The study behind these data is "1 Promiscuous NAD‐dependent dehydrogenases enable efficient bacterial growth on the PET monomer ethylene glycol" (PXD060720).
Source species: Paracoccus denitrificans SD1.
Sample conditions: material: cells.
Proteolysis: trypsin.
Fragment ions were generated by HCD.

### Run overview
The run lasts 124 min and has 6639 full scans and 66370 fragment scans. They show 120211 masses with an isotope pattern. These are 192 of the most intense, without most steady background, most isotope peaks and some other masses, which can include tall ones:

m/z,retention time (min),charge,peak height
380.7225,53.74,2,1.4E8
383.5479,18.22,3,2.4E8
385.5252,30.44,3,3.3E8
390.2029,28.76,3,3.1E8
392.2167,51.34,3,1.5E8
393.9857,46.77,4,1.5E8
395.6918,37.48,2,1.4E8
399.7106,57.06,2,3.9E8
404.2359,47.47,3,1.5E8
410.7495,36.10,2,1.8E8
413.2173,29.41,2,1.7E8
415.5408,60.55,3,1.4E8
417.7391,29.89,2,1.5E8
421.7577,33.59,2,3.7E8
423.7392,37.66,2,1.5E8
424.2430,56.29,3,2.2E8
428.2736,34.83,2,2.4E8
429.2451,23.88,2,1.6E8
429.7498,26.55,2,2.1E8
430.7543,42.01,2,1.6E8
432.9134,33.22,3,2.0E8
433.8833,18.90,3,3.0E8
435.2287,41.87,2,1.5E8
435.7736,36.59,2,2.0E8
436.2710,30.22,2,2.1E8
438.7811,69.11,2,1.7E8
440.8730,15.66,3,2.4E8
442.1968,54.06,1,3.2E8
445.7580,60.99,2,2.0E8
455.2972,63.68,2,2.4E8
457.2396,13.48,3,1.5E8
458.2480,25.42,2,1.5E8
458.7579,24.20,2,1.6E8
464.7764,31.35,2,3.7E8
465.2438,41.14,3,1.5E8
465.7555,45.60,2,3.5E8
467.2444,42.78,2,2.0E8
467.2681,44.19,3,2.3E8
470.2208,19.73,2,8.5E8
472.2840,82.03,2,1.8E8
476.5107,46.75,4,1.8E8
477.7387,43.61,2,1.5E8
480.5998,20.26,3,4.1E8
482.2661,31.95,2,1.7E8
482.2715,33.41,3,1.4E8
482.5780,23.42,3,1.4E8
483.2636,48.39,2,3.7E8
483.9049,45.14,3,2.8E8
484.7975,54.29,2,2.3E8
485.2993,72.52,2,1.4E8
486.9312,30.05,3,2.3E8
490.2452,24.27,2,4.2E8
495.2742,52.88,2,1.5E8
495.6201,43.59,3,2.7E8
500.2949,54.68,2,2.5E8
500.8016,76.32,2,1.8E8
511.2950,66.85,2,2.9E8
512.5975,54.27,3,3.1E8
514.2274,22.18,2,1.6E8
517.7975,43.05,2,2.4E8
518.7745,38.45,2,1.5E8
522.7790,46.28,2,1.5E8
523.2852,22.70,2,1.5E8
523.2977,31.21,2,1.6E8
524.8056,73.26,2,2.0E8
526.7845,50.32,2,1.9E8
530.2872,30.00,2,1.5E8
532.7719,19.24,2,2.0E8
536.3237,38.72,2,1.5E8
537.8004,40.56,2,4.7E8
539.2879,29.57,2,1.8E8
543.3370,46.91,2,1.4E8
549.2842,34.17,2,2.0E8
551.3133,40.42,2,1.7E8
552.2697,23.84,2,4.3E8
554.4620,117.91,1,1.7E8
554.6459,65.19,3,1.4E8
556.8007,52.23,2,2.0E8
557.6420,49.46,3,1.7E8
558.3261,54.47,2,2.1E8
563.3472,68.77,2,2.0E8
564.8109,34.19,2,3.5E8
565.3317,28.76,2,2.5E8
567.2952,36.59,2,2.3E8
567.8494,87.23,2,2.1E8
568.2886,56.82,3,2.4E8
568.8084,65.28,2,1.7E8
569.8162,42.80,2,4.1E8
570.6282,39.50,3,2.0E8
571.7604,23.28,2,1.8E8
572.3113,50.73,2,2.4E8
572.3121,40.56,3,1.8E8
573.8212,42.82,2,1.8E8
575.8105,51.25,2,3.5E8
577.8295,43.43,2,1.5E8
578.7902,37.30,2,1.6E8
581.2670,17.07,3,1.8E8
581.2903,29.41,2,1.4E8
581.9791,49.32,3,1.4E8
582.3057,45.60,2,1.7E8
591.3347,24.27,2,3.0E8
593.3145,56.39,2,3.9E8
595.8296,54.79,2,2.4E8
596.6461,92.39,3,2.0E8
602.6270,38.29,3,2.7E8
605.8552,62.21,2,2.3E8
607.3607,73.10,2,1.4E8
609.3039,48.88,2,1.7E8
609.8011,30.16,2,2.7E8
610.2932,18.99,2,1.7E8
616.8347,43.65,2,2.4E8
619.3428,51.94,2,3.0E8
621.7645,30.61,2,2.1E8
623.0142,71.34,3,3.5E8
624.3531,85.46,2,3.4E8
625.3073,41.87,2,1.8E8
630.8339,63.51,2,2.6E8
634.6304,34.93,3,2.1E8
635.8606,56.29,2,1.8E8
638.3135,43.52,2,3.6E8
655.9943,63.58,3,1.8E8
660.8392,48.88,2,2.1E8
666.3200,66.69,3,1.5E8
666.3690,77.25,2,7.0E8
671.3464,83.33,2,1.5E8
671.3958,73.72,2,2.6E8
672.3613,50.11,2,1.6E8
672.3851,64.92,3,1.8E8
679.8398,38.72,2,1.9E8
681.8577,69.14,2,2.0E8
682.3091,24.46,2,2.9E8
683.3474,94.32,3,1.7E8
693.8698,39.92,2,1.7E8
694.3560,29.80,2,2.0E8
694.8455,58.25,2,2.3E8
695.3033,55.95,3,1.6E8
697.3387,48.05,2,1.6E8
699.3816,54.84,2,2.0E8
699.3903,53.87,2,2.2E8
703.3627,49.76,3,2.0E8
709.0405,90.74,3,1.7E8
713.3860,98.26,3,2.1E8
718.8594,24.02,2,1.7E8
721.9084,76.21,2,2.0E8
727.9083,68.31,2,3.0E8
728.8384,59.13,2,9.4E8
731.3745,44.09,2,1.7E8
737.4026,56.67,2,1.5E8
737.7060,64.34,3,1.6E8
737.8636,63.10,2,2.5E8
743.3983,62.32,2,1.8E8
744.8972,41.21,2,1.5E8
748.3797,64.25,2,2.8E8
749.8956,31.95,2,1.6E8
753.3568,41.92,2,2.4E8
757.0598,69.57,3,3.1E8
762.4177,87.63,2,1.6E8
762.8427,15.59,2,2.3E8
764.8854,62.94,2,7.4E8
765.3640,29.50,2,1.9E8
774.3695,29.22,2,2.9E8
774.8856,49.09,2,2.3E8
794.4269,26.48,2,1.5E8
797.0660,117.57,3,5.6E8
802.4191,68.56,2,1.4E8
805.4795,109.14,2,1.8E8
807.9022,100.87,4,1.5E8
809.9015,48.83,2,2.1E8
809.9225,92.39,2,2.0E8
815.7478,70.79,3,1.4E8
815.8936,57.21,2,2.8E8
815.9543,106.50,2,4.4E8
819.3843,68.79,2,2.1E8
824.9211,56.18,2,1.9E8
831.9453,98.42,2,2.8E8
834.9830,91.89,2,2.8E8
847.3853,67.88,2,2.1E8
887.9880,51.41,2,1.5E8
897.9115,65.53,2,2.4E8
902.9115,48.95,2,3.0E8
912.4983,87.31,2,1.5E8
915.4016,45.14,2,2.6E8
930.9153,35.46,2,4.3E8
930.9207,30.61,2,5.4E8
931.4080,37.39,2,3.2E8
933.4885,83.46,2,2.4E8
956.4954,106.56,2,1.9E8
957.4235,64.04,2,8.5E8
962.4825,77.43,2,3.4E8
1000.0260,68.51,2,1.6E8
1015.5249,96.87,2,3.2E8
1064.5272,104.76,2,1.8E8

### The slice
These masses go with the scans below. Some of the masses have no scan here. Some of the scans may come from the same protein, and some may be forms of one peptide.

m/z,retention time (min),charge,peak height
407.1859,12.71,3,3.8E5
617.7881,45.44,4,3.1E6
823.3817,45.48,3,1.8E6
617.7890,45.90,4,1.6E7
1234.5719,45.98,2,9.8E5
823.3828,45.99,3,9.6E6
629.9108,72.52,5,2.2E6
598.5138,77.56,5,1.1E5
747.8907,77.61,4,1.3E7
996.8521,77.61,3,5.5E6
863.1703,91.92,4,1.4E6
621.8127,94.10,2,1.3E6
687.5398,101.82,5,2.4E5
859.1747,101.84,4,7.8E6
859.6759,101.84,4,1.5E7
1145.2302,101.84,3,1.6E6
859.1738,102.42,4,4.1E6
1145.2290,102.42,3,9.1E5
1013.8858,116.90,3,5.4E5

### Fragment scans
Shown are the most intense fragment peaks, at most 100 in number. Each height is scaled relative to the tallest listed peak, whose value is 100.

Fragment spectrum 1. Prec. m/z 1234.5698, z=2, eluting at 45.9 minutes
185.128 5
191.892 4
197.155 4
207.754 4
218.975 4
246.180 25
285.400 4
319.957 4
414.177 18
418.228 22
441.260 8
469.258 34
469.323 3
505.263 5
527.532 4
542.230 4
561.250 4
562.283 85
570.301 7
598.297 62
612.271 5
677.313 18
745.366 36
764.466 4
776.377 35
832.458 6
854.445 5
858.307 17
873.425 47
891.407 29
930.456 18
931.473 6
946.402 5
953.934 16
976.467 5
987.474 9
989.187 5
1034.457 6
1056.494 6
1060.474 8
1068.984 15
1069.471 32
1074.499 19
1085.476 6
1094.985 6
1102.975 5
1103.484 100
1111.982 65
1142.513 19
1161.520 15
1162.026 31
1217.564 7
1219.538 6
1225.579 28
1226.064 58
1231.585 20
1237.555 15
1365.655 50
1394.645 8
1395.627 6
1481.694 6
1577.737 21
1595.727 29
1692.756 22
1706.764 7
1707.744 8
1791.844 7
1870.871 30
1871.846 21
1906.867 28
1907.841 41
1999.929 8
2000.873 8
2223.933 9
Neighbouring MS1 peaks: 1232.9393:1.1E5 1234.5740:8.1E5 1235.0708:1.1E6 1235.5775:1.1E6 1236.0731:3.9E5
Annotation: y11 at 1103.484; y6 at 562.283; b21^2 at 1111.982; b5 at 598.297; prec-NH3^2 at 1226.064; b12 at 1365.655; b7 at 873.425; b6 at 745.366; y8 at 776.377; b4 at 469.258; b22^2 iso1 at 1162.026; y18 at 1870.871; y9 at 891.407; y16 at 1595.727; prec-H2O^2 at 1225.579; b17 at 1906.867; y2 at 246.180; b15 at 1692.756; y4 at 418.228; b14 at 1577.737; y12 at 1231.585; b10 at 1074.499; y21^2 at 1142.513; y7 at 677.313; b8 at 930.456; internal FHE at 414.177; b17^2 at 953.934; b11 at 1237.555; b22^2 at 1161.520; y20^2 at 1068.984; b9 at 987.474; y13 at 1394.645; y20-NH3^2 at 1060.474; a4 at 441.260; y17-NH3 at 1706.764; a5 at 570.301; b16 at 1791.844; b10-H2O at 1056.494; y11-H2O at 1085.476; b11-H2O at 1219.538; y14 at 1481.694; b21-H2O^2 at 1102.975; y5 at 505.263; b2 at 185.128; internal FHEF at 561.250
Rank 1: AIFHEFQGGSYKPDDVDGSGDVK
Conf.: 99%
Alternatives: none in contention

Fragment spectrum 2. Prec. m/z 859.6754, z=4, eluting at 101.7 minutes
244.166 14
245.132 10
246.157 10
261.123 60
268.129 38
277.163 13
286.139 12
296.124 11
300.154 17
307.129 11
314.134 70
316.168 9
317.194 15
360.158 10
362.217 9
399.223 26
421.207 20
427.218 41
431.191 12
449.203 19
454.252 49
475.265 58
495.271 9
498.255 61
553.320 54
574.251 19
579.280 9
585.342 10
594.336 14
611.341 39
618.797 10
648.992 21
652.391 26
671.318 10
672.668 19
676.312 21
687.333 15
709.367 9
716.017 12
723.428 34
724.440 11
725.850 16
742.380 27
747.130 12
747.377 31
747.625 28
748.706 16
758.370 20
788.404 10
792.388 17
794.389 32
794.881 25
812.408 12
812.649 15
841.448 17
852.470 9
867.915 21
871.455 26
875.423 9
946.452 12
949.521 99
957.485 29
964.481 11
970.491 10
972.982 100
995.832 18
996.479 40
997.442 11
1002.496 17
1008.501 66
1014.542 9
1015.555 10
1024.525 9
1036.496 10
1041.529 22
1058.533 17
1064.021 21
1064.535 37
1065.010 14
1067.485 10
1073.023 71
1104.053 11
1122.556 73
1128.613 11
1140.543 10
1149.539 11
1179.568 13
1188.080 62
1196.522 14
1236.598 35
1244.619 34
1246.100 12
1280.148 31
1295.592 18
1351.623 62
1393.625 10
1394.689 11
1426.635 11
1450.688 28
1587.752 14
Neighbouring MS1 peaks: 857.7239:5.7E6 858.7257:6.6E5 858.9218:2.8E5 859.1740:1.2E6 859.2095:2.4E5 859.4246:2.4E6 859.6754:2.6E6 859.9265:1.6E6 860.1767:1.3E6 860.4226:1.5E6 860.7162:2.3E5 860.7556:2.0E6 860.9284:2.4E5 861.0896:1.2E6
Annotation: y18^2 at 972.982; y9 at 949.521; y21^2 at 1122.556; y20^2 at 1073.023; internal PTD at 314.134; y19^2 at 1008.501; y13 at 1351.623; y22^2 at 1188.080; internal PTDIA at 498.255; internal PY at 261.123; y9^2 at 475.265; y5 at 553.320; y4 at 454.252; internal PTDI at 427.218; internal PTDIAL at 611.341; b3-H2O at 268.129; y12 at 1236.598; y7 at 723.428; y23^2 at 1244.619; y24^2 at 1280.148; y14 at 1450.688; y6 at 652.391; internal EAVV at 399.223; b10-H2O at 1041.529; y18^3 at 648.992; y16^2 at 867.915; y13^2 at 676.312; y20-H2O^2 at 1064.021; a4 at 421.207; b4 at 449.203; internal PYPTD at 574.251; y19^3 at 672.668; y28^3 at 995.832; internal DIA at 300.154; y22^3 at 792.388; y21^3 at 748.706; y14^2 at 725.850; internal PYPTDI at 687.333; y3 at 317.194; internal PIFHV at 594.336; y15 at 1587.752; y11 at 1179.568; y5^2 at 277.163; b3 at 286.139; b9 at 946.452; b4-H2O at 431.191; internal PTD-H2O at 296.124; y12^2 at 618.797; internal MVE at 360.158; y2 at 246.157; internal LM at 245.132; b8 at 875.423; y7^2 at 362.217; y8 at 852.470; internal ALM at 316.168; internal PIFH at 495.271; internal PIFHVN[+0.9840] at 709.367
Rank 1: TSPYPTDIALMVEAPIFHVN[+0.9840]GDDPEAVVHAAR selected as M+2
Conf.: 90%
Alternatives: none in contention

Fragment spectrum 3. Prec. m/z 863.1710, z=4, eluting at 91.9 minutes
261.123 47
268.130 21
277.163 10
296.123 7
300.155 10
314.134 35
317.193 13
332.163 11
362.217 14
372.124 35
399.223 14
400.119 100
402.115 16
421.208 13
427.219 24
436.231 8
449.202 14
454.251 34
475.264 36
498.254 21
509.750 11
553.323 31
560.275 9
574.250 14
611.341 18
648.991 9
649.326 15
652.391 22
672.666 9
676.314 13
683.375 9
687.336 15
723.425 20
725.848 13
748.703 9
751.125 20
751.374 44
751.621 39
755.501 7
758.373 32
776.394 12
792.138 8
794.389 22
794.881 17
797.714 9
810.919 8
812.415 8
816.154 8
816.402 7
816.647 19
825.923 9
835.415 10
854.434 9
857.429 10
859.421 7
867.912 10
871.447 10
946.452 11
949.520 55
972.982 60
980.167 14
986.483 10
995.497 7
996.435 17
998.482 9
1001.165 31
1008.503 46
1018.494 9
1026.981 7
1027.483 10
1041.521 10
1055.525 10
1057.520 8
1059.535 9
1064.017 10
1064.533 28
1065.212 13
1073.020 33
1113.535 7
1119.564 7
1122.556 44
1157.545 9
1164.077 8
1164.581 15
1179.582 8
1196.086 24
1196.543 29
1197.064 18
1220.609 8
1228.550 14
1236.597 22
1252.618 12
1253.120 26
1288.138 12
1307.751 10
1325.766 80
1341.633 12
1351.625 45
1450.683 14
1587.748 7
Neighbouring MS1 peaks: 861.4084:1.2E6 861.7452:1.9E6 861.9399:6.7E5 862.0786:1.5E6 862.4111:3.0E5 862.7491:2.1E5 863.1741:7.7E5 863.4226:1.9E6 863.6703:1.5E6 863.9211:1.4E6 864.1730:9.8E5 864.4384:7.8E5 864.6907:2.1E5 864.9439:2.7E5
Annotation: y18^2 at 972.982; y9 at 949.520; internal PY at 261.123; y19^2 at 1008.503; y13 at 1351.625; y21^2 at 1122.556; y9^2 at 475.264; internal PTD at 314.134; y4 at 454.251; y20^2 at 1073.020; y5 at 553.323; y28^3 at 1001.165; y23^2 iso1 at 1253.120; y22^2 at 1196.086; internal PTDI at 427.219; y12 at 1236.597; y15^2 at 794.389; y6 at 652.391; internal PTDIA at 498.254; b3-H2O at 268.130; y7 at 723.425; y30^4 iso2 at 816.647; internal PTDIAL at 611.341; internal PYPTDI at 687.336; y22-CH4SO^2 iso1 at 1164.581; y18^3 iso1 at 649.326; b4 at 449.202; y14 at 1450.683; internal EAVV at 399.223; internal PYPTD at 574.250; y7^2 at 362.217; a4 at 421.208; y3 at 317.193; y13^2 at 676.314; y14^2 at 725.848; y23^2 at 1252.618; y24^2 at 1288.138; internal ALM[+15.9949] at 332.163; b9 at 946.452; y16^2 at 867.912; y5^2 at 277.163; internal DIA at 300.155; y23^3 at 835.415; b10-H2O at 1041.521; y20-H2O^2 at 1064.017; y29^3 at 1055.525; y22^3 at 797.714; y19^3 at 672.666; y18^3 at 648.991; b10 at 1059.535; y21^3 at 748.703; y22-CH4SO^2 at 1164.077; y30^4 at 816.154; y23-CH4SO^2 at 1220.609; y11 at 1179.582; y30^4 iso1 at 816.402; internal PTD-H2O at 296.123; y15 at 1587.748
Rank 1: TSPYPTDIALM[+15.9949]VEAPIFHVN[+0.9840]GDDPEAVVHAAR
Conf.: 99%
Alternatives: none in contention

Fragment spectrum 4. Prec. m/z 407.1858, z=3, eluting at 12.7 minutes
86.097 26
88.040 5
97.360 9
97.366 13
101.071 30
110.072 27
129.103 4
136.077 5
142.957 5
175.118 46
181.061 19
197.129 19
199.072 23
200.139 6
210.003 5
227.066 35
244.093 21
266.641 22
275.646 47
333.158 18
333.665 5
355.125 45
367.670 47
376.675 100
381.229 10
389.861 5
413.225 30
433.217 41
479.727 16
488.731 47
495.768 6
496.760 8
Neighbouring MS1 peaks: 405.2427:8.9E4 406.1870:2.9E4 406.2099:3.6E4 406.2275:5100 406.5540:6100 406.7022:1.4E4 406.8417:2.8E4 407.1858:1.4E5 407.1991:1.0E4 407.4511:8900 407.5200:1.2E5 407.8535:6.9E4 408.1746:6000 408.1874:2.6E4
Annotation: y6^2 at 376.675; y6-H2O^2 at 367.670; y4^2 at 275.646; y8-NH3^2 at 488.731; y1 at 175.118; b3 at 355.125; y7^2 at 433.217; b2 at 227.066; y3 at 413.225; immonium Q at 101.071; immonium H at 110.072; immonium L/I at 86.097; a2 at 199.072; y4-H2O^2 at 266.641; internal DQ at 244.093; y5^2 at 333.158; immonium D at 88.040
Rank 1: [-17.0265]-QDQLSDHTHR
Conf.: 99%
Alternatives: none in contention

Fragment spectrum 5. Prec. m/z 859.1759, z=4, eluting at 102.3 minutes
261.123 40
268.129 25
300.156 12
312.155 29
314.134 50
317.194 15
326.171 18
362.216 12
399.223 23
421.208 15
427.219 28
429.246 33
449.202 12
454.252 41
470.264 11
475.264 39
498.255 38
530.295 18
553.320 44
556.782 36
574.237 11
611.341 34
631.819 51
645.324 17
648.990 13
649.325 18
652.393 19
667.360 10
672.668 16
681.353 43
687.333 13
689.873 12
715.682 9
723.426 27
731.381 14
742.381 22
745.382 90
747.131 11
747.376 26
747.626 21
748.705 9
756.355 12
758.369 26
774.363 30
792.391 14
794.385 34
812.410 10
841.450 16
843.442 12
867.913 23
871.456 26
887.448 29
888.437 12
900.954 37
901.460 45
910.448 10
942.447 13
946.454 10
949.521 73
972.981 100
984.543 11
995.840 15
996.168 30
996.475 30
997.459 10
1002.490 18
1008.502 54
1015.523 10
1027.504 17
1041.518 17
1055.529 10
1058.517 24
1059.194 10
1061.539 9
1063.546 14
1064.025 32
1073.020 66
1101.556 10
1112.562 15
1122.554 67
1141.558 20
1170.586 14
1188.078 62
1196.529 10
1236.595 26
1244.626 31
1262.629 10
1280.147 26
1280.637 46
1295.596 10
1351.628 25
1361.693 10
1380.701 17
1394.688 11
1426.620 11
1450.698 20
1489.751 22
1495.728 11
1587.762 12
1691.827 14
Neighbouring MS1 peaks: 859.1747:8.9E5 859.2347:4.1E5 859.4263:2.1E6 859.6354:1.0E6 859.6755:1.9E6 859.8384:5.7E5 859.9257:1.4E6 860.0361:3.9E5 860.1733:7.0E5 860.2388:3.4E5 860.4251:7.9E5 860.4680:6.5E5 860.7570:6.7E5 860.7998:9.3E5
Compared with scan 3, this peptide measures about 15.98 Da lighter. Recurring here: scan 3's y16^2, y18^2, y18^3, y19^2, y19^3, y20^2, y21^2 and y21^3. Moved by the same mass, divided by the ion's charge: scan 3's y22^2 to 1188.078, y22^3 to 792.391, y23^2 to 1244.626, y24^2 to 1280.147, y28^3 to 995.840.
Annotation: y18^2 at 972.981; y9 at 949.521; y21^2 at 1122.554; y20^2 at 1073.020; y22^2 at 1188.078; y19^2 at 1008.502; internal PTD at 314.134; y5 at 553.320; y4 at 454.252; internal PY at 261.123; y9^2 at 475.264; internal PTDIA at 498.255; y15^2 at 794.385; internal PTDIAL at 611.341; internal APIF at 429.246; y20-H2O^2 at 1064.025; y23^2 at 1244.626; y28^3 iso1 at 996.168; internal PTDI at 427.219; y7 at 723.426; y12 at 1236.595; y24^2 at 1280.147; y13 at 1351.628; b3-H2O at 268.129; y16^2 at 867.913; internal EAVV at 399.223; y14 at 1450.698; y6 at 652.393; y18^3 iso1 at 649.325; b10-H2O at 1041.518; y19^3 at 672.668; a4 at 421.208; y3 at 317.194; y28^3 at 995.840; y22^3 at 792.391; internal PYPTDI at 687.333; y18^3 at 648.990; b4 at 449.202; y15 at 1587.762; internal DIA at 300.156; y7^2 at 362.216; b9 at 946.454; y20^3 at 715.682; y21^3 at 748.705
Rank 1: TSPYPTDIALMVEAPIFHVN[+0.9840]GDDPEAVVHAAR
Conf.: 98%
Alternatives: none in contention

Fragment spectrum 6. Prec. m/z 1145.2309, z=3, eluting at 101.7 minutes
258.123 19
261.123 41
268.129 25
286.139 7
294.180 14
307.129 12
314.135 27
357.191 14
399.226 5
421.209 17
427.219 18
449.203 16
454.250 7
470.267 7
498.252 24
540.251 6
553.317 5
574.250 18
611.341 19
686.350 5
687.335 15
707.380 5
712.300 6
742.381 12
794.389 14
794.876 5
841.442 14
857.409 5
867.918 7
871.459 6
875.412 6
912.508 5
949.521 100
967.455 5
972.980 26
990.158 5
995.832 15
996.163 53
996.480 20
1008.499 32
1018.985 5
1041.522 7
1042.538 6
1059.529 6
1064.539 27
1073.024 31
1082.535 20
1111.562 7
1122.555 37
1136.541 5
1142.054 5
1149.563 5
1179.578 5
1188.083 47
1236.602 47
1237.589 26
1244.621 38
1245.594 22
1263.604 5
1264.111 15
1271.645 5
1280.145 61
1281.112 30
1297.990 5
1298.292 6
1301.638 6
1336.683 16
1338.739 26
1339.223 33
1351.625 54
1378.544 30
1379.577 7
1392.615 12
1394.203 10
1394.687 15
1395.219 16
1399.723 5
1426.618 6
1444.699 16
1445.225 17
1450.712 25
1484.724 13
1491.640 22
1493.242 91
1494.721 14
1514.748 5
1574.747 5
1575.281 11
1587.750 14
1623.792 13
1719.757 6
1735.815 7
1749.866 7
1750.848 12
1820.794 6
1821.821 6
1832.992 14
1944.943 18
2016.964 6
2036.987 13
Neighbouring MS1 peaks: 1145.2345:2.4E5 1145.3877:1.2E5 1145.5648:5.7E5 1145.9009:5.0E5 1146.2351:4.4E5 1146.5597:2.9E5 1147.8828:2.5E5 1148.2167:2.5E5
The same neutral mass as scan 5, at another charge. Recurring here: scan 5's y16^2, y18^2, y19^2, y20^2, y21^2, y22^2, y23^2 and y24^2.
Annotation: y9 at 949.521; y28^2 at 1493.242; y24^2 at 1280.145; y13 at 1351.625; y12 at 1236.602; y22^2 at 1188.083; internal PY at 261.123; y23^2 at 1244.621; y21^2 at 1122.555; y19^2 at 1008.499; y20^2 at 1073.024; y10 at 1064.539; internal PTD at 314.135; y18^2 at 972.980; y14 at 1450.712; b3-H2O at 268.129; internal PTDIA at 498.252; y30^3 at 1082.535; internal PTDIAL at 611.341; y18 at 1944.943; internal PYPTD at 574.250; internal PTDI at 427.219; a4 at 421.209; y27^2 at 1444.699; y25^2 at 1336.683; b4 at 449.203; internal PYPTDI at 687.335; y15 at 1587.750; y15^2 at 794.389; y28-NH3^2 at 1484.724; y26^2 at 1394.203; b3 at 286.139; y16^2 at 867.918; y4 at 454.250; b10-H2O at 1041.522; b8 at 875.412; b10 at 1059.529; internal EAVV at 399.226; y11 at 1179.578; b12-H2O at 1271.645; y29^2 at 1574.747; y5 at 553.317; b8-H2O at 857.409
Rank 1: TSPYPTDIALMVEAPIFHVN[+0.9840]GDDPEAVVHAAR
Conf.: 98%
Alternatives: none in contention

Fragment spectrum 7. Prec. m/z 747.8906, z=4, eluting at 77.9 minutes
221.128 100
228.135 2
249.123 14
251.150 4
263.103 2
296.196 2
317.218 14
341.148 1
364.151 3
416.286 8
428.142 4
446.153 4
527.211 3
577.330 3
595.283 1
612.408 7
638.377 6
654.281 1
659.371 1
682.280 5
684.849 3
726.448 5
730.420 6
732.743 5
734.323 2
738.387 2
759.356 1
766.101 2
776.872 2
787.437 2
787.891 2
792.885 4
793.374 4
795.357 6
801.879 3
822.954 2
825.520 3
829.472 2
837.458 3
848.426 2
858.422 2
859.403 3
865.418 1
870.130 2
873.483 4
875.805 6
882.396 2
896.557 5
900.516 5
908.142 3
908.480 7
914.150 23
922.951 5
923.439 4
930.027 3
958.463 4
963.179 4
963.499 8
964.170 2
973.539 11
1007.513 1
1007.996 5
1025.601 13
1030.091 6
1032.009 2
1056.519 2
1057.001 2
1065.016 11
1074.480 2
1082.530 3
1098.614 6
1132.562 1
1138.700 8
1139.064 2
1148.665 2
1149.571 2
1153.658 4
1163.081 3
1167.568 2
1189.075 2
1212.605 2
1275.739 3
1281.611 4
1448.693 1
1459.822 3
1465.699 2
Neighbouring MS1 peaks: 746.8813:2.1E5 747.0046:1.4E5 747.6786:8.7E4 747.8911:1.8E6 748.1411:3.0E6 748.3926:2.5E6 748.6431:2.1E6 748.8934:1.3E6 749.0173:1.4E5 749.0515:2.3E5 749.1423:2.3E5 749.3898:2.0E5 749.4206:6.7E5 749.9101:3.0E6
Annotation: a2 at 221.128; y26^3 at 914.150; b2 at 249.123; y3 at 317.218; y10 at 1025.601; y19^2 at 973.539; y11 at 1138.700; y4 at 416.286; y6 at 612.408; y21^2 at 1098.614; y12^2 at 638.377; y14^2 at 730.420; y25^3 at 875.805; y20^2 at 1030.091; y7 at 726.448; y9 at 896.557; y21^3 at 732.743; y17^2 at 873.483; internal HL at 251.150; internal DDNT at 446.153; y27^3 at 963.179; y8 at 825.520; b3 at 364.151; y12 at 1275.739; y18^2 at 930.027; b20^2 at 1082.530; y24^3 at 837.458; y14 at 1459.822; b22^2 at 1189.075; y15^2 at 787.437; b24^3 at 858.422; internal PVV at 296.196; internal FD at 263.103; y16^2 at 822.954
Rank 1: TFDDNTVHLSLTANPSHLEAVNPVVLGK
Conf.: 99%
Alternatives: none in contention

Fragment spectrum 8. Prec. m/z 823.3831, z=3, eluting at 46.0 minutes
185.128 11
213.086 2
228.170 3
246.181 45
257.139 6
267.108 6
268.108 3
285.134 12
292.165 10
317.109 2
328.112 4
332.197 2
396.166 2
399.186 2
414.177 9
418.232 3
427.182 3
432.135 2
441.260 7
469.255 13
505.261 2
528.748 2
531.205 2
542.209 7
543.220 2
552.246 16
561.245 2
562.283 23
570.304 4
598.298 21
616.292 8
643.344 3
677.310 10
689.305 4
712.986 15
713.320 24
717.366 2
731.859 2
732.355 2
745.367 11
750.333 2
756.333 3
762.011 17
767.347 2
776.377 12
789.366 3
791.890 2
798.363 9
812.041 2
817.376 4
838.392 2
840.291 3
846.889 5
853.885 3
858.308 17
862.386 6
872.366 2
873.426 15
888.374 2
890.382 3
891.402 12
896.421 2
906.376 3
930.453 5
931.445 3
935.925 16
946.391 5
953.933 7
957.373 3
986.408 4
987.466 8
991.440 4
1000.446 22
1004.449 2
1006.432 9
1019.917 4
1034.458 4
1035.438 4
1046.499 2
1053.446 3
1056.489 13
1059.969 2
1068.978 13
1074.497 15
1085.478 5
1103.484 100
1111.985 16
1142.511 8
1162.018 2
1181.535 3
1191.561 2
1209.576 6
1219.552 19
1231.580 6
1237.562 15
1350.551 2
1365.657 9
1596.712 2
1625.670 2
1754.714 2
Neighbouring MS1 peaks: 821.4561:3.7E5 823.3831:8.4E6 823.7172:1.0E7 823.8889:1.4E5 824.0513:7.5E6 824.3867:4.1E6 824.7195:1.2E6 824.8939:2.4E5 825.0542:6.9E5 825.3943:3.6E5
Same neutral mass as scan 1, at another charge and at about the same time. Recurring here: scan 1's y6, y7, y8, y9, y11, y12, y20^2 and y21^2.
Annotation: y11 at 1103.484; y2 at 246.181; y20^3 iso1 at 713.320; y6 at 562.283; y19^2 at 1000.446; b5 at 598.298; b11-H2O at 1219.552; y21^3 at 762.011; b21^2 at 1111.985; y11^2 at 552.246; y18^2 at 935.925; b11 at 1237.562; y20^3 at 712.986; b7 at 873.426; b10 at 1074.497; b4 at 469.255; y20^2 at 1068.978; b10-H2O at 1056.489; y9 at 891.402; internal FH at 285.134; y8 at 776.377; b6 at 745.367; b2 at 185.128; internal YK at 292.165; y7 at 677.310; b12 at 1365.657; internal FHE at 414.177; y10 at 1006.432; y16^2 at 798.363; b9 at 987.466; y21^2 at 1142.511; y12^2 at 616.292; a4 at 441.260; internal PDDVD at 542.209; b17^2 at 953.933; y17^2 at 862.386; y12 at 1231.580; a11 at 1209.576; internal FH-CO at 257.139; internal HE at 267.108; b15^2 at 846.889; y11-H2O at 1085.478; b8 at 930.453; a5 at 570.304; internal PDD at 328.112; y19-H2O^2 at 991.440; prec-H2O^3 at 817.376; b14^2 at 789.366; y2-H2O at 228.170; y4 at 418.232; internal PDDV at 427.182; y17-NH3^2 at 853.885; internal PD at 213.086; internal FHEF at 561.245; y5 at 505.261; b16^2 at 896.421; internal DGSG at 317.109; b13^2 iso1 at 732.355; b13^2 at 731.859; b10-H2O^2 at 528.748; b3 at 332.197; internal FHE-H2O at 396.166; y20-H2O^2 at 1059.969; a10 at 1046.499
Rank 1: AIFHEFQGGSYKPDDVDGSGDVK
Conf.: 99%
Alternatives: none in contention

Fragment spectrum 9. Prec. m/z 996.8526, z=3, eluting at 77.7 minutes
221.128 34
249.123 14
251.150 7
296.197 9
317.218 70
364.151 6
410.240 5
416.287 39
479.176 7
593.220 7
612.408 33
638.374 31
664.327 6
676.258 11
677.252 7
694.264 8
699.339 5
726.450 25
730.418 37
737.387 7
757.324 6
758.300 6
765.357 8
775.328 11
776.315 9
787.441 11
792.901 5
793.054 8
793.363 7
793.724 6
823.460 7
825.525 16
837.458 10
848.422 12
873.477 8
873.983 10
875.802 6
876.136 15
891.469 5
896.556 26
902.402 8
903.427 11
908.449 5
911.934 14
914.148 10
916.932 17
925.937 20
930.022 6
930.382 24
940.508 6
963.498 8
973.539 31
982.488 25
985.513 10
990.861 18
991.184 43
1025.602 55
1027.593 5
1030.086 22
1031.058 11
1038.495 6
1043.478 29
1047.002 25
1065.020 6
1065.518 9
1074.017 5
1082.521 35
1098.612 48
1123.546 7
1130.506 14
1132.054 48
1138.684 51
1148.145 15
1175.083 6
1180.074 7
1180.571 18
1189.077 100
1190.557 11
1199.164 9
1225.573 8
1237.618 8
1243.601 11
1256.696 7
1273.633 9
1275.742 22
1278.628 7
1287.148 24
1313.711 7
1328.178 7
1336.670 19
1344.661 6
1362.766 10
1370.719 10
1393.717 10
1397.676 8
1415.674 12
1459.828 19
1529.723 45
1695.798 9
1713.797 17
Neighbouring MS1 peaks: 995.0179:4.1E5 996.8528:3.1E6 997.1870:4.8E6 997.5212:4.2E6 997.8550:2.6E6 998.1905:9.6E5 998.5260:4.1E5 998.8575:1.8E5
Same neutral mass as scan 7, in a different charge state and at about the same time. Recurring here: scan 7's y15^2, y17^2, y18^2, y19^2, y20^2, y21^2, y25^3 and y26^3.
Annotation: b22^2 at 1189.077; y3 at 317.218; y10 at 1025.602; y11 at 1138.684; y21^2 at 1098.612; b21^2 at 1132.054; b14 at 1529.723; prec-NH3^3 at 991.184; y4 at 416.287; y14^2 at 730.418; b20^2 at 1082.521; a2 at 221.128; y6 at 612.408; y12^2 at 638.374; y19^2 at 973.539; b9 at 1043.478; y9 at 896.556; b19^2 at 1047.002; y7 at 726.450; b18^2 at 982.488; y20^2 at 1030.086; y12 at 1275.742; b17^2 at 925.937; b25^2 at 1336.670; y14 at 1459.828; b22-NH3^2 at 1180.571; b16 at 1713.797; b17-H2O^2 at 916.932; y8 at 825.525; y25^3 iso1 at 876.136; y22^2 at 1148.145; b2 at 249.123; b10 at 1130.506; b13 at 1415.674; b6-H2O at 676.258; b7-H2O at 775.328; y15^2 at 787.441; b11 at 1243.601; y17^2 iso1 at 873.983; y26^3 at 914.148; y13 at 1362.766; y26^2 at 1370.719; b16-H2O at 1695.798; b7-NH3 at 776.315; internal PVV at 296.197; b6 at 694.264; y17^2 at 873.477; b13-H2O at 1397.676; b4 at 479.176; b24-NH3^2 at 1278.628; b5 at 593.220; b22-H2O^2 at 1180.074; b21-NH3^2 at 1123.546; internal HL at 251.150; y18^2 at 930.022; b19-NH3^2 at 1038.495; y25^3 at 875.802; b3 at 364.151; b13-H2O^2 at 699.339; internal VNPV at 410.240
Rank 1: TFDDNTVHLSLTANPSHLEAVNPVVLGK
Conf.: 99%
Alternatives: none in contention

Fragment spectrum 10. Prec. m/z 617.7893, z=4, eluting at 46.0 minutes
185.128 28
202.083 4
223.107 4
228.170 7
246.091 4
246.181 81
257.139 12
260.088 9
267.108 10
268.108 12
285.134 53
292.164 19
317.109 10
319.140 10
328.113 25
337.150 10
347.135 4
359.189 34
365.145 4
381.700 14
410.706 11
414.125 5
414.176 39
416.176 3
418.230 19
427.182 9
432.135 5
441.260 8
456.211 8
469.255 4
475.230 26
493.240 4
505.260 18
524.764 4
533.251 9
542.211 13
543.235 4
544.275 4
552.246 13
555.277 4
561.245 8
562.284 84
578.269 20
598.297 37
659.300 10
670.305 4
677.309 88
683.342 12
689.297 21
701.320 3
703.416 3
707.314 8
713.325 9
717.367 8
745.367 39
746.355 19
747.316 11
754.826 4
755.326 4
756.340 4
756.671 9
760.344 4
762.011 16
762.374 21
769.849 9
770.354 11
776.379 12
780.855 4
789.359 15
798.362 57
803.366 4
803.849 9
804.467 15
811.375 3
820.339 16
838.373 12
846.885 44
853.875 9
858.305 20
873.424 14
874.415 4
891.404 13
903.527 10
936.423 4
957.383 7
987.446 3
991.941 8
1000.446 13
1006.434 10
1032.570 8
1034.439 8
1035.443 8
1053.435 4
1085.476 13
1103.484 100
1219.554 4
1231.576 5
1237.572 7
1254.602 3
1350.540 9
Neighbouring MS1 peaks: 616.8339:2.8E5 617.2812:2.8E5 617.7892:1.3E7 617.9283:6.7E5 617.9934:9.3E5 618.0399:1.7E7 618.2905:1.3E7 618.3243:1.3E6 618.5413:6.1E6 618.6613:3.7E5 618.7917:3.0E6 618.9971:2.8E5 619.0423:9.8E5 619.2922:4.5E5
Same neutral mass as scan 8, in a different charge state and at about the same time. Shared peaks include that scan's y9, y10, y11, y11^2, y12, y16^2, y19^2 and y21^3.
Annotation: y11 at 1103.484; y7 at 677.309; y6 at 562.284; y2 at 246.181; y16^2 at 798.362; internal FH at 285.134; b15^2 at 846.885; b6 at 745.367; internal FHE at 414.176; b5 at 598.297; b2 at 185.128; internal PDD at 328.113; internal YK at 292.164; y4 at 418.230; y5 at 505.260; y21^3 at 762.011; b7 at 873.424; y11^2 at 552.246; internal PDDVD at 542.211; y11-H2O at 1085.476; y9 at 891.404; y19^2 at 1000.446; b15-NH3^2 at 838.373; y8 at 776.379; internal FH-CO at 257.139; y15^2 iso1 at 770.354; internal DGSG at 317.109; internal HE at 267.108; y10 at 1006.434; y7-H2O at 659.300; internal DGS at 260.088; internal PDDV at 427.182; y15^2 at 769.849; y17-NH3^2 at 853.875; a6 at 717.367; y19-NH3^2 at 991.941; internal FHEF at 561.245; internal KPDD at 456.211; a4 at 441.260; b11 at 1237.572; y2-H2O at 228.170; y12 at 1231.576; b4 at 469.255; internal GGS at 202.083; b11-H2O at 1219.554; internal GGSY at 365.145; y11-H2O^2 at 543.235; b14-NH3^2 at 780.855; y6-H2O at 544.275
Rank 1: AIFHEFQGGSYKPDDVDGSGDVK
Conf.: 99%
Alternatives: none in contention

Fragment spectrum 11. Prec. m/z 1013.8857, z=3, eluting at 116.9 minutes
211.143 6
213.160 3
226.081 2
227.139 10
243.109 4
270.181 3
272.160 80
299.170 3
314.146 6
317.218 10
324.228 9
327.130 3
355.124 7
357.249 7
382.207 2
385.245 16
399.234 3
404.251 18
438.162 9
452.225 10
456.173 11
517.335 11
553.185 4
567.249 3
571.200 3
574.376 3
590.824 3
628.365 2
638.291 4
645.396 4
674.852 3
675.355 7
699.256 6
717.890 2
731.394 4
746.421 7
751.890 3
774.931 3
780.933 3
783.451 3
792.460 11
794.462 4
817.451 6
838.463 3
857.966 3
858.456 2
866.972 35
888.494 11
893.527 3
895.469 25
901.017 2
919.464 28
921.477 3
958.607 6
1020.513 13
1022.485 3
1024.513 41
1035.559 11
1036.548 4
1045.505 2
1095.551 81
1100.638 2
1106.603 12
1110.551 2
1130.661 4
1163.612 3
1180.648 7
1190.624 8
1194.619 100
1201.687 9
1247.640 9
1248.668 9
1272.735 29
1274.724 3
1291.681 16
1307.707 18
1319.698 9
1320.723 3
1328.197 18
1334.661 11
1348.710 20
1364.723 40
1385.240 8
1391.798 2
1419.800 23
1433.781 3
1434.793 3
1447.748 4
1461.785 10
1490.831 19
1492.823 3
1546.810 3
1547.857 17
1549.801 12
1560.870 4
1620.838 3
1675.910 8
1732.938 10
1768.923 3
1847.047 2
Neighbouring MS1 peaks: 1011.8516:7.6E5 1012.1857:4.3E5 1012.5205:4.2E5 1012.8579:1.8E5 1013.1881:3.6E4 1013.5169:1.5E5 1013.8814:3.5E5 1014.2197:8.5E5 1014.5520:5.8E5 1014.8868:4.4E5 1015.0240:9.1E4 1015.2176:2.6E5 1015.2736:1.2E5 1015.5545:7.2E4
Annotation: y11 at 1194.619; y10 at 1095.551; b3 at 272.160; y9 at 1024.513; y13 at 1364.723; b18^2 at 866.972; b13 at 1272.735; y8 at 895.469; b14 at 1419.800; b15 at 1490.831; y12 at 1307.707; y26^2 at 1328.197; y4 at 404.251; b16 at 1547.857; b4 at 385.245; y15 at 1549.801; y5 at 517.335; y7 at 792.460; y3 at 317.218; b18 at 1732.938; internal LPI at 324.228; y26-NH3^2 at 1319.698; b12 at 1201.687; b17 at 1675.910; a4 at 357.249; internal LP at 211.143; b9 at 958.607; internal AGQG at 314.146; y6 at 645.396; internal GQG at 243.109; b11 at 1130.661; internal QGI at 299.170; b17^2 at 838.463; y16 at 1620.838; b18-H2O^2 at 857.966; internal VL at 213.160; internal GIV at 270.181; y6-NH3 at 628.365; a14 at 1391.798; b18-NH3^2 at 858.456
Rank 1: TAVLPILLHGDAAFAGQGIVAECFQLSGIK
Conf.: 90%
Alternatives: none in contention

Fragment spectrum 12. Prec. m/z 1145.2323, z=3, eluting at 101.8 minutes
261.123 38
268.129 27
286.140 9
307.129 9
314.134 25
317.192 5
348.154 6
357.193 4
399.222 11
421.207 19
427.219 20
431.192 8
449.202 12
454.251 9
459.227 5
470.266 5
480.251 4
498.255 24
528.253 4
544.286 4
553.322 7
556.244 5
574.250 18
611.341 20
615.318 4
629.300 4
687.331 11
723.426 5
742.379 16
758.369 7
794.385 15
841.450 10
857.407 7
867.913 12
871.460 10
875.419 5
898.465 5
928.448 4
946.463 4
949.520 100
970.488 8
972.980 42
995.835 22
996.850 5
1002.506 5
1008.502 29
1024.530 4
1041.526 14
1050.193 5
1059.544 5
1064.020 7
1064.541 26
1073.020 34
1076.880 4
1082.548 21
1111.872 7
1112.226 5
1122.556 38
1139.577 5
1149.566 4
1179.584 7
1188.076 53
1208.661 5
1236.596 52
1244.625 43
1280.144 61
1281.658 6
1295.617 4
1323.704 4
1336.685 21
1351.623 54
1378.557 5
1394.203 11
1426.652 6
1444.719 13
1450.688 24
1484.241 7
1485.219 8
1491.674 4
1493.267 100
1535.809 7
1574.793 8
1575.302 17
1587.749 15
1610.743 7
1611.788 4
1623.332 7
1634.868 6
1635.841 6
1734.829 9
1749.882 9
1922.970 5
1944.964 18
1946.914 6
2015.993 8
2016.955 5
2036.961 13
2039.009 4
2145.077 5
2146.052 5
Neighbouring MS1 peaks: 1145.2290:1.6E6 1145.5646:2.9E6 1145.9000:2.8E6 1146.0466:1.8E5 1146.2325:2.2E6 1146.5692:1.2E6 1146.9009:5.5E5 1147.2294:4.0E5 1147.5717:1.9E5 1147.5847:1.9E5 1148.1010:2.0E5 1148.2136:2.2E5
Same neutral mass as scan 5, in a different charge state and at about the same time. The peaks in common include that scan's y16^2, y18^2, y19^2, y20^2, y21^2, y22^2, y23^2 and y24^2.
Annotation: y28^2 at 1493.267; y9 at 949.520; y24^2 at 1280.144; y13 at 1351.623; y22^2 at 1188.076; y12 at 1236.596; y23^2 at 1244.625; y18^2 at 972.980; y21^2 at 1122.556; internal PY at 261.123; y20^2 at 1073.020; y19^2 at 1008.502; b3-H2O at 268.129; y10 at 1064.541; internal PTD at 314.134; y14 at 1450.688; internal PTDIA at 498.255; y25^2 at 1336.685; internal PTDI at 427.219; internal PTDIAL at 611.341; a4 at 421.207; internal PYPTD at 574.250; y18 at 1944.964; y29^2 iso1 at 1575.302; y15 at 1587.749; y15^2 at 794.385; b10-H2O at 1041.526; y27^2 at 1444.719; b4 at 449.202; y16^2 at 867.913; y26^2 at 1394.203; internal EAVV at 399.222; y4 at 454.251; y16 at 1734.829; b3 at 286.140; b4-H2O at 431.192; y29^2 at 1574.793; y19 at 2015.993; y28-H2O^2 at 1484.241; y30^2 at 1623.332; y5 at 553.322; b8-H2O at 857.407; y20-H2O^2 at 1064.020; y11 at 1179.584; internal SPY at 348.154; y7 at 723.426; b8 at 875.419; y20 at 2145.077; y3 at 317.192; y29^3 at 1050.193; internal PYPT at 459.227; prec-NH3^3 at 1139.577; b10 at 1059.544; b9 at 946.463; b5-H2O at 528.253; b9-H2O at 928.448; b6-H2O at 629.300
Rank 1: TSPYPTDIALMVEAPIFHVN[+0.9840]GDDPEAVVHAAR
Conf.: 99%
Alternatives: none in contention

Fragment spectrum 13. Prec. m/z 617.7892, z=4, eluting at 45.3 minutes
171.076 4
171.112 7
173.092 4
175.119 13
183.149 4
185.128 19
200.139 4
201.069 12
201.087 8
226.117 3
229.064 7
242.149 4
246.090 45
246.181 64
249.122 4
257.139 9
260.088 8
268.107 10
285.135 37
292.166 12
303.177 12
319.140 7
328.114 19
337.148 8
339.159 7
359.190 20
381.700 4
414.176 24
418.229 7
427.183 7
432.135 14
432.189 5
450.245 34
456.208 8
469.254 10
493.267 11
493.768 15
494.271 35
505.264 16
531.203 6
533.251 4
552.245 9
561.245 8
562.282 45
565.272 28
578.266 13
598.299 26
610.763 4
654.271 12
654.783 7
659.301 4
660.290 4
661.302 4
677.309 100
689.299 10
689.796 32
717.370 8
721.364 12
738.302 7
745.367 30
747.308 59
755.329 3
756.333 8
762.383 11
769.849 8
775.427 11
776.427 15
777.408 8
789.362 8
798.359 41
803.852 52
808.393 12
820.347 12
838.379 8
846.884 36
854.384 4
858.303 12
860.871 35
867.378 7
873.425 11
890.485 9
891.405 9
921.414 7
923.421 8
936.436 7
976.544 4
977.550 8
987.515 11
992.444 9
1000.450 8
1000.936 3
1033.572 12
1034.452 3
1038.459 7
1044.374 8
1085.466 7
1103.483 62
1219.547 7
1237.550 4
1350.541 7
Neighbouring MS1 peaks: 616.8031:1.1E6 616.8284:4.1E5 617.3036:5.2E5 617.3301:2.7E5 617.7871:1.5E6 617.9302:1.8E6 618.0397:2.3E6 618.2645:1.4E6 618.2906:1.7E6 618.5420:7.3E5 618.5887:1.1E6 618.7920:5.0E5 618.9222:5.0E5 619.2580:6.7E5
Same neutral mass as scan 8, in a different charge state. Shared peaks include that scan's y5, y6, y7, y9, y11, y11^2, y16^2 and y19^2.
Annotation: y7 at 677.309; y2 at 246.181; y11 at 1103.483; y6 at 562.282; y16^2 at 798.359; b15^2 at 846.884; b6 at 745.367; b5 at 598.299; internal FHE at 414.176; b2 at 185.128; internal PDD at 328.114; y5 at 505.264; b7 at 873.425; b4 at 469.254; y11^2 at 552.245; y9 at 891.405; internal KPDD at 456.208; b15-NH3^2 at 838.379; y19^2 at 1000.450; a6 at 717.370; internal DGS at 260.088; internal FHEF at 561.245; y15^2 at 769.849; y4 at 418.229; b11-H2O at 1219.547; y11-H2O at 1085.466; y7^2 at 339.159; internal PDDV at 427.183; y7-H2O at 659.301; b11 at 1237.550
Rank 1: AIFHEFQGGSYKPDDVDGSGDVK
Conf.: 99%
Alternatives: none in contention

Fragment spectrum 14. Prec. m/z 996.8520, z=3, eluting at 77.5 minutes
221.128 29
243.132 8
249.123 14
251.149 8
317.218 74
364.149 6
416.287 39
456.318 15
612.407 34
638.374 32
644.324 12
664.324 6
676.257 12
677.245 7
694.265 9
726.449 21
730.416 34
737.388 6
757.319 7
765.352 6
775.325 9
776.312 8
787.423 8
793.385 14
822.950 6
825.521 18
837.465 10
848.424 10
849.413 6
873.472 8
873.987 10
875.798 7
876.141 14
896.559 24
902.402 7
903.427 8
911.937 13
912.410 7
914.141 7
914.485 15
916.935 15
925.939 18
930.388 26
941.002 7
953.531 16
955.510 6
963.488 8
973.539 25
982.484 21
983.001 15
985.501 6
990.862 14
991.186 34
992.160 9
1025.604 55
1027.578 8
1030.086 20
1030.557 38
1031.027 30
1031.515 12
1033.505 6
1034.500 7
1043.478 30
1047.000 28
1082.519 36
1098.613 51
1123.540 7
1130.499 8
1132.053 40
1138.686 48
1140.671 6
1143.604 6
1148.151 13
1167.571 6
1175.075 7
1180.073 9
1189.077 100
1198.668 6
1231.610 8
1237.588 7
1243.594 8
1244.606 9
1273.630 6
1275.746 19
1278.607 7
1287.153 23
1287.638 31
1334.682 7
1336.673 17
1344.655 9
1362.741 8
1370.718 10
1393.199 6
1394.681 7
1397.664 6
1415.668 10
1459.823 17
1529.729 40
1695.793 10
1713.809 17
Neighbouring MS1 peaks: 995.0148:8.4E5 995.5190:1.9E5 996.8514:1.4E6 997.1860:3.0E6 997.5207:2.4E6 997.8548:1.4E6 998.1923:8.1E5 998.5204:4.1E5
Same neutral mass as scan 7, in a different charge state and at about the same time. Recurring here: that scan's y15^2, y16^2, y17^2, y19^2, y20^2, y21^2, y25^3 and y26^3.
Annotation: b22^2 at 1189.077; y3 at 317.218; y10 at 1025.604; y21^2 at 1098.613; y11 at 1138.686; b21^2 at 1132.053; b14 at 1529.729; y4 at 416.287; b20^2 at 1082.519; y14^2 at 730.416; prec-NH3^3 at 991.186; y6 at 612.407; y12^2 at 638.374; b9 at 1043.478; a2 at 221.128; b19^2 at 1047.000; b8 at 930.388; y19^2 at 973.539; y9 at 896.559; b24^2 at 1287.153; y7 at 726.449; b18^2 at 982.484; y20^2 at 1030.086; y12 at 1275.746; b17^2 at 925.939; y8 at 825.521; y14 at 1459.823; b25^2 at 1336.673; b16 at 1713.809; b17-H2O^2 at 916.935; prec-H2O^3 at 990.862; b2 at 249.123; y22^2 at 1148.151; b6-H2O at 676.257; b13 at 1415.668; y26^2 at 1370.718; b16-H2O at 1695.793; b22-H2O^2 at 1180.073; b6 at 694.265; b7-H2O at 775.325; b12 at 1344.655; b11 iso1 at 1244.606; internal LE at 243.132; b11 at 1243.594; b10 at 1130.499; y15^2 at 787.423; b7-NH3 at 776.312; y17^2 at 873.472; internal HL at 251.149; b24-NH3^2 at 1278.607; y25^3 at 875.798; y26^3 at 914.141; a8 at 902.402; b6-NH3 at 677.245; b23^2 at 1237.588; b21-NH3^2 at 1123.540; y16^2 at 822.950; b13-H2O at 1397.664; b3 at 364.149; b14^2 at 765.352; y23^2 at 1198.668; b12-NH3^2 at 664.324; b26^2 at 1393.199
Rank 1: TFDDNTVHLSLTANPSHLEAVNPVVLGK
Conf.: 99%
Alternatives: none in contention

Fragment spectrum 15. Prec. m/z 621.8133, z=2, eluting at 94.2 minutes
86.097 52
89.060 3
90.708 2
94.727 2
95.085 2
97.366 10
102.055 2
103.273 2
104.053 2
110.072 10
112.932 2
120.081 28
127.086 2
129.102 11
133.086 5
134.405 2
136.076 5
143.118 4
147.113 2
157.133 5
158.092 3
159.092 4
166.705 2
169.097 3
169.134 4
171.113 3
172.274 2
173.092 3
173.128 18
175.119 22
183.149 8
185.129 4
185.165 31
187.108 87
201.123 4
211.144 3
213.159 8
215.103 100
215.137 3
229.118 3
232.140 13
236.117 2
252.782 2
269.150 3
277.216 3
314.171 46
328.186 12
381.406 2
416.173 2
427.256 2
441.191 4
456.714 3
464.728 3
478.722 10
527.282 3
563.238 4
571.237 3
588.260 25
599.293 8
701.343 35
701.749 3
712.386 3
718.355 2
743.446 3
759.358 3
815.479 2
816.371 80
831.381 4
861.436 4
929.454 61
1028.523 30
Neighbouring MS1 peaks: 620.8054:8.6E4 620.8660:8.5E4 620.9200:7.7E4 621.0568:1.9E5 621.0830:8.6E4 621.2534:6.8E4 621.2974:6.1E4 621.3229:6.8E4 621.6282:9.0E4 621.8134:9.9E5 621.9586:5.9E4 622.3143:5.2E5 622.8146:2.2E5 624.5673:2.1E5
Annotation: b2 at 215.103; a2 at 187.108; y6 at 816.371; y7 at 929.454; immonium L/I at 86.097; b3 at 314.171; y5 at 701.343; internal VI-CO at 185.165; y8 at 1028.523; immonium F at 120.081; y4 at 588.260; y1 at 175.119; internal VID at 328.186; internal VI at 213.159; immonium Y at 136.076; y3 at 441.191; internal ID-CO at 201.123; y1-NH3 at 158.092; internal ID at 229.118; y7-NH3^2 at 456.714; y4-NH3 at 571.237; b4 at 427.256
Rank 1: DVVIDIFCYR
Conf.: 90%
Alternatives: none in contention

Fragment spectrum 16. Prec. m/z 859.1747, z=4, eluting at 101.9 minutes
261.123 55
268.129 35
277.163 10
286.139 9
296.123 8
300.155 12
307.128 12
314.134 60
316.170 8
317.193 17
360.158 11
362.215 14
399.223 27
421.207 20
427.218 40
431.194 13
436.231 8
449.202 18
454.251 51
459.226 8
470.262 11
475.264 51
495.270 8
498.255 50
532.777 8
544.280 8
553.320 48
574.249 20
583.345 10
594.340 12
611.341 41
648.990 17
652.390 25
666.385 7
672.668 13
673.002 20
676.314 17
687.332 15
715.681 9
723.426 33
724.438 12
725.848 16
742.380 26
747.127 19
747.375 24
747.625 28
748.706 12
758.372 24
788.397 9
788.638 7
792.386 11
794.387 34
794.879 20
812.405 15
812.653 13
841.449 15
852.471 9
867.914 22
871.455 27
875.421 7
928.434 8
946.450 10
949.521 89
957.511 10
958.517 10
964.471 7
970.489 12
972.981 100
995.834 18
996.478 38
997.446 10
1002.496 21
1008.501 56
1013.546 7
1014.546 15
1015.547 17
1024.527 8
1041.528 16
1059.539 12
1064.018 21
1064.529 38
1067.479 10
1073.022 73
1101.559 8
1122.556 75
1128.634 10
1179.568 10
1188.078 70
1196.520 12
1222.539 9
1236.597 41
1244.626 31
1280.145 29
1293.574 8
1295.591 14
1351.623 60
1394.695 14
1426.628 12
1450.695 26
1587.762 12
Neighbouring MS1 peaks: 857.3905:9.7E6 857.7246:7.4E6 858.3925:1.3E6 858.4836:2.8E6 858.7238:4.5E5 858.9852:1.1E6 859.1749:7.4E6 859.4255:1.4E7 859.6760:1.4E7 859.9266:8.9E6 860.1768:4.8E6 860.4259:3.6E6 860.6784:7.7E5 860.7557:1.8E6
Same neutral mass as scan 6, at another charge and at about the same time. Recurring here: scan 6's y16^2, y18^2, y19^2, y20^2, y21^2, y22^2, y23^2 and y24^2.
Annotation: y18^2 at 972.981; y9 at 949.521; y21^2 at 1122.556; y20^2 at 1073.022; y22^2 at 1188.078; internal PTD at 314.134; y13 at 1351.623; y19^2 at 1008.501; internal PY at 261.123; y9^2 at 475.264; y4 at 454.251; internal PTDIA at 498.255; y5 at 553.320; y12 at 1236.597; internal PTDIAL at 611.341; internal PTDI at 427.218; y20-H2O^2 iso1 at 1064.529; b3-H2O at 268.129; y15^2 at 794.387; y7 at 723.426; y23^2 at 1244.626; y24^2 at 1280.145; internal EAVV at 399.223; y14 at 1450.695; y6 at 652.390; y16^2 at 867.914; y20-H2O^2 at 1064.018; internal PYPTD at 574.249; a4 at 421.207; y19^3 iso1 at 673.002; b4 at 449.202; y28^3 at 995.834; y13^2 at 676.314; y3 at 317.193; y18^3 at 648.990; b10-H2O at 1041.528; y14^2 at 725.848; internal PYPTDI at 687.332; y7^2 at 362.215; b4-H2O at 431.194; y19^3 at 672.668; internal DIA at 300.155; internal PIFHV at 594.340; y21^3 at 748.706; y15 at 1587.762; b10 at 1059.539; internal MVE at 360.158; y22^3 at 792.386; b9 at 946.450; y11 at 1179.568; y5^2 at 277.163; y20^3 at 715.681; b3 at 286.139; y8 at 852.471; b9-H2O at 928.434; internal PIFH at 495.270; internal ALM at 316.170; y10^2 at 532.777; internal PYPT at 459.226; internal PTD-H2O at 296.123; y18-NH3^2 at 964.471; b8 at 875.421
Rank 1: TSPYPTDIALMVEAPIFHVN[+0.9840]GDDPEAVVHAAR
Conf.: 99%
Alternatives: none in contention

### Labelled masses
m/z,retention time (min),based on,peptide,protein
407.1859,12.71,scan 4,[-17.0265]-QDQLSDHTHR,2-oxoglutarate dehydrogenase E1 component (A1AZH3)
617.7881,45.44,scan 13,AIFHEFQGGSYKPDDVDGSGDVK,2-oxoglutarate dehydrogenase E1 component (A1AZH3)
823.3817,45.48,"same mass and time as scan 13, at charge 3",AIFHEFQGGSYKPDDVDGSGDVK,2-oxoglutarate dehydrogenase E1 component (A1AZH3)
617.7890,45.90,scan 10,AIFHEFQGGSYKPDDVDGSGDVK,2-oxoglutarate dehydrogenase E1 component (A1AZH3)
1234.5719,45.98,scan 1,AIFHEFQGGSYKPDDVDGSGDVK,2-oxoglutarate dehydrogenase E1 component (A1AZH3)
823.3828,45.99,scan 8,AIFHEFQGGSYKPDDVDGSGDVK,2-oxoglutarate dehydrogenase E1 component (A1AZH3)
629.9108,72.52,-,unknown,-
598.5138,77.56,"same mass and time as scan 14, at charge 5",TFDDNTVHLSLTANPSHLEAVNPVVLGK,2-oxoglutarate dehydrogenase E1 component (A1AZH3)
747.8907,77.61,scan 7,TFDDNTVHLSLTANPSHLEAVNPVVLGK,2-oxoglutarate dehydrogenase E1 component (A1AZH3)
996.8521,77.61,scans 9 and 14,TFDDNTVHLSLTANPSHLEAVNPVVLGK,2-oxoglutarate dehydrogenase E1 component (A1AZH3)
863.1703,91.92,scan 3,TSPYPTDIALM[+15.9949]VEAPIFHVN[+0.9840]GDDPEAVVHAAR,2-oxoglutarate dehydrogenase E1 component (A1AZH3)
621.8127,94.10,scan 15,DVVIDIFCYR,2-oxoglutarate dehydrogenase E1 component (A1AZH3)
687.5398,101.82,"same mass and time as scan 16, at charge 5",TSPYPTDIALMVEAPIFHVN[+0.9840]GDDPEAVVHAAR,2-oxoglutarate dehydrogenase E1 component (A1AZH3)
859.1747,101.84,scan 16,TSPYPTDIALMVEAPIFHVN[+0.9840]GDDPEAVVHAAR,2-oxoglutarate dehydrogenase E1 component (A1AZH3)
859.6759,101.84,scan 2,TSPYPTDIALMVEAPIFHVN[+0.9840]GDDPEAVVHAAR selected as M+2,2-oxoglutarate dehydrogenase E1 component (A1AZH3)
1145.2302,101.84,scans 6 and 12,TSPYPTDIALMVEAPIFHVN[+0.9840]GDDPEAVVHAAR,2-oxoglutarate dehydrogenase E1 component (A1AZH3)
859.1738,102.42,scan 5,TSPYPTDIALMVEAPIFHVN[+0.9840]GDDPEAVVHAAR,2-oxoglutarate dehydrogenase E1 component (A1AZH3)
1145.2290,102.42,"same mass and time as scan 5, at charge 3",TSPYPTDIALMVEAPIFHVN[+0.9840]GDDPEAVVHAAR,2-oxoglutarate dehydrogenase E1 component (A1AZH3)
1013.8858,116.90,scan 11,TAVLPILLHGDAAFAGQGIVAECFQLSGIK,2-oxoglutarate dehydrogenase E1 component (A1AZH3)

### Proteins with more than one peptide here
- Scans 1, 2, 3, 4, 5, 6, 7, 8, 9, 10, 11, 12, 13, 14, 15 and 16: 6 peptides of 2-oxoglutarate dehydrogenase E1 component (Pden_0555, A1AZH3). These scans cover residues 313-335, 345-372, 377-416, 443-474 and 486-495 of its 988 residues.